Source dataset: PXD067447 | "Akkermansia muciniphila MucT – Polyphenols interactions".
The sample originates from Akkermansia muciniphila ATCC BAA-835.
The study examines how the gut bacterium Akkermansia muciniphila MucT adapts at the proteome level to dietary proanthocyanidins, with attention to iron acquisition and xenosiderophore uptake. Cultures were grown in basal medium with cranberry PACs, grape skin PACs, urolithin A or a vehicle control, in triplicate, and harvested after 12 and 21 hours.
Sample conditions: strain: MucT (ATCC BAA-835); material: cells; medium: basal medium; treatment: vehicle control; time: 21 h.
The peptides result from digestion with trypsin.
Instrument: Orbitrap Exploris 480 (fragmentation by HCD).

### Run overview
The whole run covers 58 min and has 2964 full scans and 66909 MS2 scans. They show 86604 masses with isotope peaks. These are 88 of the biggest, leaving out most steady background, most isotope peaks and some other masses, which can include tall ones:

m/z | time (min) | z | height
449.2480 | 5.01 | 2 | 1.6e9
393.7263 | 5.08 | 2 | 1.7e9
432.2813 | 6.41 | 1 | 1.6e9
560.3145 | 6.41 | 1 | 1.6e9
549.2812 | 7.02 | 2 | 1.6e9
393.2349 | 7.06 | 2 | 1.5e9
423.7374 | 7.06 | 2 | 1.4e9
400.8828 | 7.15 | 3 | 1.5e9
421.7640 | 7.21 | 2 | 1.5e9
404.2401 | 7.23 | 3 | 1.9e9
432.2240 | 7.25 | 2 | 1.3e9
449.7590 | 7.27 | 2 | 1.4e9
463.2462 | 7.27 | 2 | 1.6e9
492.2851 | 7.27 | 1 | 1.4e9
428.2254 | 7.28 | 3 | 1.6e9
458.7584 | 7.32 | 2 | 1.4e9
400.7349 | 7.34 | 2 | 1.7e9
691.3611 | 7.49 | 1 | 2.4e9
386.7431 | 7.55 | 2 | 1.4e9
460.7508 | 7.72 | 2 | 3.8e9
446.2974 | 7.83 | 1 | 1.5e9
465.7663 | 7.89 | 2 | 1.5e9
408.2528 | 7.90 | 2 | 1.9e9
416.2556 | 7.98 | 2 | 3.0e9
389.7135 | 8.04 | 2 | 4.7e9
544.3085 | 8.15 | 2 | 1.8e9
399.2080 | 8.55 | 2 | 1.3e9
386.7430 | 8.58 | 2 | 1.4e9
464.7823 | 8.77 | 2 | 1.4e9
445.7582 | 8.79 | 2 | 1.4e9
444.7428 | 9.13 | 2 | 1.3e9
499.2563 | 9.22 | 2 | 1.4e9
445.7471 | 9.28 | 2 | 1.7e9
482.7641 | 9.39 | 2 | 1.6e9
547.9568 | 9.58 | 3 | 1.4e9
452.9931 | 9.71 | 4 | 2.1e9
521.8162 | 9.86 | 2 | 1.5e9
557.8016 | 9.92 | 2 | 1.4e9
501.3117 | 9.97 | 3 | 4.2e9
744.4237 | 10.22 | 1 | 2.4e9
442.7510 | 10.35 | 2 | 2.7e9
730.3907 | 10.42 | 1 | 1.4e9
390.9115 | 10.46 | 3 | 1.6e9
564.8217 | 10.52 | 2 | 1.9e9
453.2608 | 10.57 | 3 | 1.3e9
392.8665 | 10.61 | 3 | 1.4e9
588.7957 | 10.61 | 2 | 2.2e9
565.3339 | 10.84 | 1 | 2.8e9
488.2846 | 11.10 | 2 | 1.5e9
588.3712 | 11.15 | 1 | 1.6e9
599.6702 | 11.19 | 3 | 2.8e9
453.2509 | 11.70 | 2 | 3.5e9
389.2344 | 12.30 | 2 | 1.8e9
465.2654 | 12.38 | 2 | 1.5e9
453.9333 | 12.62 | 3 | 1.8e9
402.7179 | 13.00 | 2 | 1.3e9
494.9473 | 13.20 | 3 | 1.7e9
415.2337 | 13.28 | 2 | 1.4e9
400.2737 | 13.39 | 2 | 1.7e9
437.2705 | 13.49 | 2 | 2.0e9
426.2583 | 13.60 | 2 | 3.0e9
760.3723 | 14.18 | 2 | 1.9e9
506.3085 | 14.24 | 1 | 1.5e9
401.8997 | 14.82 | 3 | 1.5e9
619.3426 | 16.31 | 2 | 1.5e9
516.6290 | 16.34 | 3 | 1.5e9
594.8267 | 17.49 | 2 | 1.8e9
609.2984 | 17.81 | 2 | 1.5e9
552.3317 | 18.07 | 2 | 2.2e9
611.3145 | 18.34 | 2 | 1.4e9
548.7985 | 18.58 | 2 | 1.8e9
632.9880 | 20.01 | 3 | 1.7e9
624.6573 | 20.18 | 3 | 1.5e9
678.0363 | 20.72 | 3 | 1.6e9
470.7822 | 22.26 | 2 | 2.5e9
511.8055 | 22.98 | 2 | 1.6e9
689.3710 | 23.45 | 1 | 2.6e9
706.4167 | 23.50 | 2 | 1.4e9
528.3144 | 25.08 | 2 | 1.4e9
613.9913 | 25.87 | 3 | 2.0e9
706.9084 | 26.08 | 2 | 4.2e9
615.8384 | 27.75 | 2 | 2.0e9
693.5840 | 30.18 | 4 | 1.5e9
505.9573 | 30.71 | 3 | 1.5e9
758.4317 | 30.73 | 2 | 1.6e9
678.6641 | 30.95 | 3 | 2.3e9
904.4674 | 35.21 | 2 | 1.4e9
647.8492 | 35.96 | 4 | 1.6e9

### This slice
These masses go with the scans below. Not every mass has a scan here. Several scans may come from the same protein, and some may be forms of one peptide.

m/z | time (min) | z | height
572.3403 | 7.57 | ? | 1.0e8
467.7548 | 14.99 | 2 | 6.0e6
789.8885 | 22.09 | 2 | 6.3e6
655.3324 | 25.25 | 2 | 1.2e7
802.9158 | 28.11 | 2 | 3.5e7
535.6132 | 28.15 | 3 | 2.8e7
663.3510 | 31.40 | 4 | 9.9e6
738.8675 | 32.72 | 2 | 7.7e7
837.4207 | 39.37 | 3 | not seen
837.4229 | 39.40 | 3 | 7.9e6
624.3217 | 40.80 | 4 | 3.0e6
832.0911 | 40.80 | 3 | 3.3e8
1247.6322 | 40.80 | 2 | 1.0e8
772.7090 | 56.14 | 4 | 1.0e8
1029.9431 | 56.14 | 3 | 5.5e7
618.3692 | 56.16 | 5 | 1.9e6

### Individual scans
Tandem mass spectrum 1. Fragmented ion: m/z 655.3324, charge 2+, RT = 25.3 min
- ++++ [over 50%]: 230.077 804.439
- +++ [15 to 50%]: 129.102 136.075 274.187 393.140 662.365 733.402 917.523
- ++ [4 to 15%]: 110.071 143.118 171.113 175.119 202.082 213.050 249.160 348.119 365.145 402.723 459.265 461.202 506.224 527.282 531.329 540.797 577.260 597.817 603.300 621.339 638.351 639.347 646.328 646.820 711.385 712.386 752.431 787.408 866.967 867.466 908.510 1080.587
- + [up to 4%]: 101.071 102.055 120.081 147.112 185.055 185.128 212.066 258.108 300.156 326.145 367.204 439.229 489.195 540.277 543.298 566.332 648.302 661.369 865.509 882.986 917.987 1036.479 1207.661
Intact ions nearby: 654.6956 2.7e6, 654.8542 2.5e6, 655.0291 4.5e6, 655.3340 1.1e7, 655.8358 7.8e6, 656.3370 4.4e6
First choice: DNYLAAMKEVR
Certainty: very strong, 99%
Also possible: nothing close
Annotated peaks: 175.119: y1 | 274.187: y2 | 531.329: y4 | 662.365: y5 | 733.402: y6 | 367.204: y6^2 | 804.439: y7 | 402.723: y7^2 | 917.523: y8 | 459.265: y8^2 | 1080.587: y9 | 540.797: y9^2 | 597.817: y10^2 | 230.077: b2 | 393.140: b3 | 506.224: b4 | 577.260: b5 | 648.302: b6 | 1036.479: b9 | 787.408: y7-NH3 | 212.066: b2-H2O | 213.050: b2-NH3 | 489.195: b4-NH3 | 202.082: a2 | 365.145: a3 | 646.328: precursor-H2O^2 | 646.820: precursor-NH3^2 | 185.128: internal LA | 102.055: imm(E) | 136.075: imm(Y)

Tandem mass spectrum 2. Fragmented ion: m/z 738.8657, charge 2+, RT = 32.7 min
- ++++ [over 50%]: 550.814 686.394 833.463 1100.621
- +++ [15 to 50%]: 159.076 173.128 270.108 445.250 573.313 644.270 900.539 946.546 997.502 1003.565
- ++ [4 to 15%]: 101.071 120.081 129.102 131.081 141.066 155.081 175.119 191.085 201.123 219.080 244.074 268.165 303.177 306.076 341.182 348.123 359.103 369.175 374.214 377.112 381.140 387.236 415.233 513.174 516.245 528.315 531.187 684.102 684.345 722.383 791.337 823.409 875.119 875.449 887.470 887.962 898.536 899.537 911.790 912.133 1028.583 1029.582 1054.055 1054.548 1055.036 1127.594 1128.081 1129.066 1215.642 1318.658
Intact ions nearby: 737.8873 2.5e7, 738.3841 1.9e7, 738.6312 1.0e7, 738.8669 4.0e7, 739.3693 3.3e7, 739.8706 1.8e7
First choice: ASCDPGLFLQAAQR
Certainty: very strong, 99%
Also possible: nothing close
Annotated peaks: 175.119: y1 | 303.177: y2 | 374.214: y3 | 445.250: y4 | 573.313: y5 | 686.394: y6 | 833.463: y7 | 946.546: y8 | 1003.565: y9 | 1100.621: y10 | 550.814: y10^2 | 1215.642: y11 | 1318.658: y12 | 159.076: b2 | 377.112: b4 | 531.187: b6 | 644.270: b7 | 791.337: b8 | 141.066: b2-H2O | 244.074: b3-H2O | 359.103: b4-H2O | 513.174: b6-H2O | 131.081: a2 | 155.081: internal PG | 268.165: internal PGL | 270.108: internal DPG | 306.076: internal SCD | 415.233: internal PGLF | 528.315: internal PGLFL | 101.071: imm(Q) | 120.081: imm(F)

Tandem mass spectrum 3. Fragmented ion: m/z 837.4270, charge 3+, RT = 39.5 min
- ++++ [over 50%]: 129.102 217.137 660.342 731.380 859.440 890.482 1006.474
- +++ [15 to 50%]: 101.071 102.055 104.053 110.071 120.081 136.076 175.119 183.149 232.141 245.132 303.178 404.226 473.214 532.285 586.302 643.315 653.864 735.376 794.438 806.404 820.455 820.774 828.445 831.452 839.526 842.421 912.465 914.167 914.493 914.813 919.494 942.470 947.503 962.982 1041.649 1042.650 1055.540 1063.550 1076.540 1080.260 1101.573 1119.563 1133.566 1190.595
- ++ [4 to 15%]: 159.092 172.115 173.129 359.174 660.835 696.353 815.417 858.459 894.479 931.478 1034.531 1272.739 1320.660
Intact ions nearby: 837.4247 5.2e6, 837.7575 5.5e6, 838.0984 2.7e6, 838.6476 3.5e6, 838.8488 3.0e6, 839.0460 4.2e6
First choice: MLNNLTTKFQEALM(ox)QAQQTAGR
Certainty: strong, 90%
Also possible: nothing close
Annotated peaks: 175.119: y1 | 232.141: y2 | 303.178: y3 | 404.226: y4 | 532.285: y5 | 660.342: y6 | 731.380: y7 | 859.440: y8 | 1006.474: y9 | 1119.563: y10 | 1190.595: y11 | 912.465: y16^2 | 962.982: y17^2 | 1076.540: y19^2 | 1133.566: y20^2 | 245.132: b2 | 359.174: b3 | 473.214: b4 | 586.302: b5 | 1320.660: b11 | 660.835: b11^2 | 696.353: b12^2 | 643.315: y6-NH3 | 942.470: y9-CH4SO | 1101.573: y20-CH4SO^2 | 217.137: a2 | 101.071: imm(Q) | 102.055: imm(E) | 104.053: imm(M) | 120.081: imm(F)

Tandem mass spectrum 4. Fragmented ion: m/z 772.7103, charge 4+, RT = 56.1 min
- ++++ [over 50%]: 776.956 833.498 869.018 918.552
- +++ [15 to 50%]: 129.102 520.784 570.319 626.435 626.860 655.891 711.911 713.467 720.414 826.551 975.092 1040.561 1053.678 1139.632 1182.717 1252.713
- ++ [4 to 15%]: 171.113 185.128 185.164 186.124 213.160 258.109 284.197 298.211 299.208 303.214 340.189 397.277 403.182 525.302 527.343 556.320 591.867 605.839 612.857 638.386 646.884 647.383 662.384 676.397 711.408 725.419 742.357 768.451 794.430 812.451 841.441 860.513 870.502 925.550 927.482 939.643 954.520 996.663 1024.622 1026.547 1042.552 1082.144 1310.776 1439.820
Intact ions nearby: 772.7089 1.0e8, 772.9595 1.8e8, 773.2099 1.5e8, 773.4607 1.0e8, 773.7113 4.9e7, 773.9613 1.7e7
First choice: LGKPEISSLDVLVALLEQEGGILSPILRK
Certainty: very strong, 99%
Also possible: nothing close
Annotated peaks: 303.214: y2 | 626.435: y5 | 713.467: y6 | 826.551: y7 | 939.643: y8 | 996.663: y9 | 1053.678: y10 | 527.343: y10^2 | 1182.717: y11 | 591.867: y11^2 | 1310.776: y12 | 655.891: y12^2 | 1439.820: y13 | 720.414: y13^2 | 776.956: y14^2 | 833.498: y15^2 | 869.018: y16^2 | 918.552: y17^2 | 975.092: y18^2 | 1024.622: y19^2 | 1082.144: y20^2 | 171.113: b2 | 299.208: b3 | 525.302: b5 | 638.386: b6 | 725.419: b7 | 812.451: b8 | 1040.561: b10 | 520.784: b10^2 | 1139.632: b11 | 570.319: b11^2 | 1252.713: b12 | 626.860: b12^2 | 676.397: b13^2 | 711.911: b14^2 | 768.451: b15^2 | 129.102: y1-H2O | 646.884: y12-H2O^2 | 647.383: y12-NH3^2 | 711.408: y13-H2O^2 | 185.128: internal AL | 185.164: internal VL-CO | 186.124: internal GK | 213.160: internal VL | 258.109: internal EQ | 284.197: internal LVA | 298.211: internal ALL | 340.189: internal PEI | 403.182: internal SSLD

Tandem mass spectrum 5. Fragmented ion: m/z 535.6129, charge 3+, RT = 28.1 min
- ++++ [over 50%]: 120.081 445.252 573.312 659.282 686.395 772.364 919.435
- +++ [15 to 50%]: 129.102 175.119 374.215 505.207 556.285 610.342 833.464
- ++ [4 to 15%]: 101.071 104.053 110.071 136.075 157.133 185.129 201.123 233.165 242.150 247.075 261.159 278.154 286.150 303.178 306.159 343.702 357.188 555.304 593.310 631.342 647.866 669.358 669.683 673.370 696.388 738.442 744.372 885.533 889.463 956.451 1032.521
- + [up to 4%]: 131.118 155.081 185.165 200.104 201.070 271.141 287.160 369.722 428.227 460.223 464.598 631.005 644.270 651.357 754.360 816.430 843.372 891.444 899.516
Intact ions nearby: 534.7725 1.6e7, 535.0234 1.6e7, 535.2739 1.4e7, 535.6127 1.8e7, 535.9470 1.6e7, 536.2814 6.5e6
Compared with scan 2, this peptide measures about 128.10 Da heavier. Shared peaks include that scan's y1, y2, y3, y4, y5, y6 and y7. Shifted by that mass: that scan's b4 to 505.207 (b5 here), b6 to 659.282 (b7 here), b7 to 772.364 (b8 here), b8 to 919.435 (b9 here).
First choice: KASCDPGLFLQAAQR
Certainty: very strong, 99%
Also possible: nothing close
Annotated peaks: 175.119: y1 | 303.178: y2 | 374.215: y3 | 445.252: y4 | 573.312: y5 | 287.160: y5^2 | 686.395: y6 | 343.702: y6^2 | 833.464: y7 | 505.207: b5 | 659.282: b7 | 772.364: b8 | 919.435: b9 | 460.223: b9^2 | 1032.521: b10 | 286.150: y2-NH3 | 357.188: y3-NH3 | 428.227: y4-NH3 | 556.285: y5-NH3 | 816.430: y7-NH3 | 754.360: b8-H2O | 744.372: a8 | 891.444: a9 | 155.081: internal PG | 200.104: internal QA | 233.165: internal LF-CO | 242.150: internal LQ | 261.159: internal LF | 271.141: internal QAA | 101.071: imm(Q) | 120.081: imm(F)

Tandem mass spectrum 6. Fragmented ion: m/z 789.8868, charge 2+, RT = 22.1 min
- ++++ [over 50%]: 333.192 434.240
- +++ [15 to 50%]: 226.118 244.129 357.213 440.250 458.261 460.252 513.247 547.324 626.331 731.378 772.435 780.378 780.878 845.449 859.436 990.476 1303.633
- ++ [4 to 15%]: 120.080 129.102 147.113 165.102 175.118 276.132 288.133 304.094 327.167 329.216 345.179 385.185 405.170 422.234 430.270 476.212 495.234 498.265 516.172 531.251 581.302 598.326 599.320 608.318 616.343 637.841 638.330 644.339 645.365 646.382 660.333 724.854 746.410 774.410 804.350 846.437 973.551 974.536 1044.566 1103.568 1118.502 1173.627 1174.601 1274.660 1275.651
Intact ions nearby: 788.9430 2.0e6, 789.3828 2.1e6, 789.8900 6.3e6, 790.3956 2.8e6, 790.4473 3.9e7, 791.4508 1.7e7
Compared with scan 3, this peptide measures about 931.50 Da lighter. The peaks in common include that scan's y1, y6, y7 and y8.
First choice: FQEALMQAQQTAGR
Certainty: very strong, 99%
Also possible: nothing close
Annotated peaks: 175.118: y1 | 660.333: y6 | 731.378: y7 | 859.436: y8 | 990.476: y9 | 1103.568: y10 | 1174.601: y11 | 1303.633: y12 | 276.132: b2 | 405.170: b3 | 476.212: b4 | 780.878: precursor-H2O^2 | 120.080: imm(F)

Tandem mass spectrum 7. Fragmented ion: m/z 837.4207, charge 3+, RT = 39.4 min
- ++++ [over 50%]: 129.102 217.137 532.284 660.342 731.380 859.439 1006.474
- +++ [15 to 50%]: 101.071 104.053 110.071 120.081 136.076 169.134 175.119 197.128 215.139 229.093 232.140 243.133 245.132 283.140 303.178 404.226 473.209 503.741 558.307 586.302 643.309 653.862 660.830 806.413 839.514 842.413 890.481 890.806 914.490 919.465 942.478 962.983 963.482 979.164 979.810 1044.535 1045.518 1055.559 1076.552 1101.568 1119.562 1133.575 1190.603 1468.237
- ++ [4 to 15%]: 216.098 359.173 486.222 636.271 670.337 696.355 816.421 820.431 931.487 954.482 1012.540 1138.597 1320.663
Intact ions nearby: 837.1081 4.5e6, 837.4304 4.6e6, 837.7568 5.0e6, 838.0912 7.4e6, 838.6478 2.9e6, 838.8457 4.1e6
The same precursor as scan 3 and at about the same time. The peaks in common include that scan's y7, y8, y9, y10, y11, y17^2, y19^2 and y20^2.
First choice: MLNNLTTKFQEALM(ox)QAQQTAGR
Certainty: very strong, 99%
Also possible: nothing close
Annotated peaks: 175.119: y1 | 232.140: y2 | 303.178: y3 | 404.226: y4 | 532.284: y5 | 660.342: y6 | 731.380: y7 | 859.439: y8 | 1006.474: y9 | 503.741: y9^2 | 1119.562: y10 | 1190.603: y11 | 962.983: y17^2 | 1076.552: y19^2 | 1133.575: y20^2 | 245.132: b2 | 359.173: b3 | 586.302: b5 | 1320.663: b11 | 660.830: b11^2 | 696.355: b12^2 | 842.413: y8-NH3 | 942.478: y9-CH4SO | 1055.559: y10-CH4SO | 1101.568: y20-CH4SO^2 | 217.137: a2 | 558.307: a5 | 197.128: internal LT-H2O | 215.139: internal LT | 229.093: internal NN | 101.071: imm(Q) | 104.053: imm(M) | 120.081: imm(F) | 963.482: y17^2 isotope

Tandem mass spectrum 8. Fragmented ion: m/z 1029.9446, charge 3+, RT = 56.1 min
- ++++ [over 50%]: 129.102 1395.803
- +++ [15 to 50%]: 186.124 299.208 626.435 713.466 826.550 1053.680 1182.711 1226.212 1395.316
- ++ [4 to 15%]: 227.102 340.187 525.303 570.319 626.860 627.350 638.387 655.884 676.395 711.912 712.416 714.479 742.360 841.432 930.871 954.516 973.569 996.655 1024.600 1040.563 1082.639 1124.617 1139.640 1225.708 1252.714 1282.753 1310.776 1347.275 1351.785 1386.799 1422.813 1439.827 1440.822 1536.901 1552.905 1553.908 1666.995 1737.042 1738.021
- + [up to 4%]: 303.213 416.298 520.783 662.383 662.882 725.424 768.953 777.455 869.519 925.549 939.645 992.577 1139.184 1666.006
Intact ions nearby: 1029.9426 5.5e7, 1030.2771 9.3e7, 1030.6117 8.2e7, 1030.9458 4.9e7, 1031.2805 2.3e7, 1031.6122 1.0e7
Same neutral mass as scan 4, in a different charge state and at about the same time. Shared peaks include that scan's y7, y8, y9, y10, y11, y12, y12^2 and y13.
First choice: LGKPEISSLDVLVALLEQEGGILSPILRK
Certainty: very strong, 99%
Also possible: nothing close
Annotated peaks: 303.213: y2 | 416.298: y3 | 626.435: y5 | 713.466: y6 | 826.550: y7 | 939.645: y8 | 996.655: y9 | 1053.680: y10 | 1182.711: y11 | 1310.776: y12 | 655.884: y12^2 | 1439.827: y13 | 1552.905: y14 | 1666.006: y15 | 1737.042: y16 | 1225.708: y23^2 | 1395.316: y26^2 | 299.208: b3 | 525.303: b5 | 638.387: b6 | 725.424: b7 | 1040.563: b10 | 520.783: b10^2 | 1139.640: b11 | 570.319: b11^2 | 1252.714: b12 | 626.860: b12^2 | 1351.785: b13 | 676.395: b13^2 | 1422.813: b14 | 711.912: b14^2 | 129.102: y1-H2O | 1386.799: y26-NH3^2 | 186.124: internal GK | 227.102: internal PE | 340.187: internal PEI | 712.416: b14^2 isotope | 1440.822: y13 isotope | 1553.908: y14 isotope

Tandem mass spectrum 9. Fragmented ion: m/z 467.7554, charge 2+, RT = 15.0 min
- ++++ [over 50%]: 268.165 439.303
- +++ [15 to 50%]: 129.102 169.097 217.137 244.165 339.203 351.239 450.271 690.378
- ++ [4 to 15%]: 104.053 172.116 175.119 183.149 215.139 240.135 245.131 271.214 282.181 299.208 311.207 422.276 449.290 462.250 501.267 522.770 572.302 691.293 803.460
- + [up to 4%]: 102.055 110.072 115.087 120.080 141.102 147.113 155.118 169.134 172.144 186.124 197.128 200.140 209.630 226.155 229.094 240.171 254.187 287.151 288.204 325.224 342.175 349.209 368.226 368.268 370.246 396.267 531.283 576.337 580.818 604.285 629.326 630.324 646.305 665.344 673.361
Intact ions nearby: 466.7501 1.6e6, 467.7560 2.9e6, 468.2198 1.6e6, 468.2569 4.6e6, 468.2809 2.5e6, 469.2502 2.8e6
First choice: MLNNLTTK
Certainty: very strong, 99%
Also possible: nothing close
Annotated peaks: 147.113: y1 | 349.209: y3 | 576.337: y5 | 690.378: y6 | 803.460: y7 | 245.131: b2 | 129.102: y1-H2O | 217.137: a2 | 104.053: imm(M)

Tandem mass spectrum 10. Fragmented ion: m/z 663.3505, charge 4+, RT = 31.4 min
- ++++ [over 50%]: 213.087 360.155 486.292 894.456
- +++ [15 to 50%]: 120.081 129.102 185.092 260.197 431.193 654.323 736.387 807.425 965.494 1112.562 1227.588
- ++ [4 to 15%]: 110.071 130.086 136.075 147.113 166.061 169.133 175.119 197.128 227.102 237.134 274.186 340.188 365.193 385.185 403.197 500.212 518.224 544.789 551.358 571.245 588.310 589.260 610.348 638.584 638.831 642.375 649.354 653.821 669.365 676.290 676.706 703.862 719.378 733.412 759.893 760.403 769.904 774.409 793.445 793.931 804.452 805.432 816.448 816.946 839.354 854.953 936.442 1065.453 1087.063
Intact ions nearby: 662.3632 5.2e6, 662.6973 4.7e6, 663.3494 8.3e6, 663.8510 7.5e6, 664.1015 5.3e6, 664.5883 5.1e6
Relative to scan 1, this peptide measures about 1340.72 Da heavier. The peaks in common include that scan's y1, y2, y6 and y7.
First choice: VHQLTDTFGLTKDNYLAAMKEVR
Certainty: strong, 90%
Also possible: nothing close
Annotated peaks: 175.119: y1 | 274.186: y2 | 733.412: y6 | 804.452: y7 | 719.378: y12^2 | 769.904: y13^2 | 854.953: y15^2 | 1087.063: y19^2 | 805.432: y21^3 | 638.584: y22^4 | 237.134: b2 | 365.193: b3 | 1112.562: b10 | 110.071: imm(H) | 120.081: imm(F) | 136.075: imm(Y) | 638.831: y22^4 isotope

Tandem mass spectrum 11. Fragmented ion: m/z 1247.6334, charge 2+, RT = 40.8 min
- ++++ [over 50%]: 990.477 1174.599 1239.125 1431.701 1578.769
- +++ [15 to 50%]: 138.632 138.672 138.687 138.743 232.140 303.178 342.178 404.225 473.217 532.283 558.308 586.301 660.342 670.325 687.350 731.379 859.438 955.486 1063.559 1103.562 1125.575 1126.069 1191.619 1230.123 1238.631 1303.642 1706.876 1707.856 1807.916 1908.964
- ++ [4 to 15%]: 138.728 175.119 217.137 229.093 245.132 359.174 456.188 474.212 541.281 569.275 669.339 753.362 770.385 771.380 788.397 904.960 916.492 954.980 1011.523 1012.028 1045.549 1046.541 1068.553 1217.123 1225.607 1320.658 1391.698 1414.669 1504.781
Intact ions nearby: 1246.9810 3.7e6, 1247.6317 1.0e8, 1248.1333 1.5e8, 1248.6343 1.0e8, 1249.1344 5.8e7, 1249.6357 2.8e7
Relative to scan 7, this peptide measures about 15.99 Da lighter. The peaks in common include that scan's y1, y2, y3, y4, y5, y6, y7 and y8. Shifted by that mass, divided by the ion's charge: scan 7's y9 to 990.477, y10 to 1103.562, y11 to 1174.599, y17^2 to 954.980, y19^2 to 1068.553.
First choice: MLNNLTTKFQEALMQAQQTAGR
Certainty: very strong, 99%
Also possible: nothing close
Annotated peaks: 175.119: y1 | 232.140: y2 | 303.178: y3 | 404.225: y4 | 532.283: y5 | 660.342: y6 | 731.379: y7 | 859.438: y8 | 990.477: y9 | 1103.562: y10 | 1174.599: y11 | 1303.642: y12 | 1431.701: y13 | 1578.769: y14 | 1706.876: y15 | 1807.916: y16 | 1908.964: y17 | 954.980: y17^2 | 1011.523: y18^2 | 1068.553: y19^2 | 1125.575: y20^2 | 245.132: b2 | 359.174: b3 | 473.217: b4 | 586.301: b5 | 687.350: b6 | 788.397: b7 | 916.492: b8 | 1063.559: b9 | 1191.619: b10 | 1320.658: b11 | 1391.698: b12 | 1504.781: b13 | 1414.669: y13-NH3 | 456.188: b4-NH3 | 569.275: b5-NH3 | 669.339: b6-H2O | 670.325: b6-NH3 | 770.385: b7-H2O | 1045.549: b9-H2O | 1046.541: b9-NH3 | 217.137: a2 | 558.308: a5 | 1238.631: precursor-H2O^2 | 1239.125: precursor-NH3^2 | 229.093: internal NN | 342.178: internal LNN | 955.486: y17^2 isotope | 1012.028: y18^2 isotope | 1126.069: y20^2 isotope

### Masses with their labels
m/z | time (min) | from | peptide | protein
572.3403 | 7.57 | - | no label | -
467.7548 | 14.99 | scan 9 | MLNNLTTK | clpB
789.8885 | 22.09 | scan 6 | FQEALMQAQQTAGR | clpB
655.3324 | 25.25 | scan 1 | DNYLAAMKEVR | clpB
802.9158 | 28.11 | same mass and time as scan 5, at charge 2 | KASCDPGLFLQAAQR | clpB
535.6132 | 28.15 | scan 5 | KASCDPGLFLQAAQR | clpB
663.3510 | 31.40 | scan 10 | VHQLTDTFGLTKDNYLAAMKEVR | clpB
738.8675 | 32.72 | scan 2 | ASCDPGLFLQAAQR | clpB
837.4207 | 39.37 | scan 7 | MLNNLTTKFQEALM(ox)QAQQTAGR | clpB
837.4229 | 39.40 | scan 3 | MLNNLTTKFQEALM(ox)QAQQTAGR | clpB
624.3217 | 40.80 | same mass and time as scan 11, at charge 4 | MLNNLTTKFQEALMQAQQTAGR | clpB
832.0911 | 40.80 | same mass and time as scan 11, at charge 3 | MLNNLTTKFQEALMQAQQTAGR | clpB
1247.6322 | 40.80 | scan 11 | MLNNLTTKFQEALMQAQQTAGR | clpB
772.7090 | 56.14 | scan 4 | LGKPEISSLDVLVALLEQEGGILSPILRK | clpB
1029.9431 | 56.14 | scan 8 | LGKPEISSLDVLVALLEQEGGILSPILRK | clpB
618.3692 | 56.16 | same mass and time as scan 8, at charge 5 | LGKPEISSLDVLVALLEQEGGILSPILRK | clpB

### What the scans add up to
- Scans 1, 2, 3, 4, 5, 6, 7, 8, 9, 10 and 11: 8 peptides of Chaperone protein ClpB (clpB, B2UQD4). These scans cover residues 1-65 and 121-143 of its 860 residues.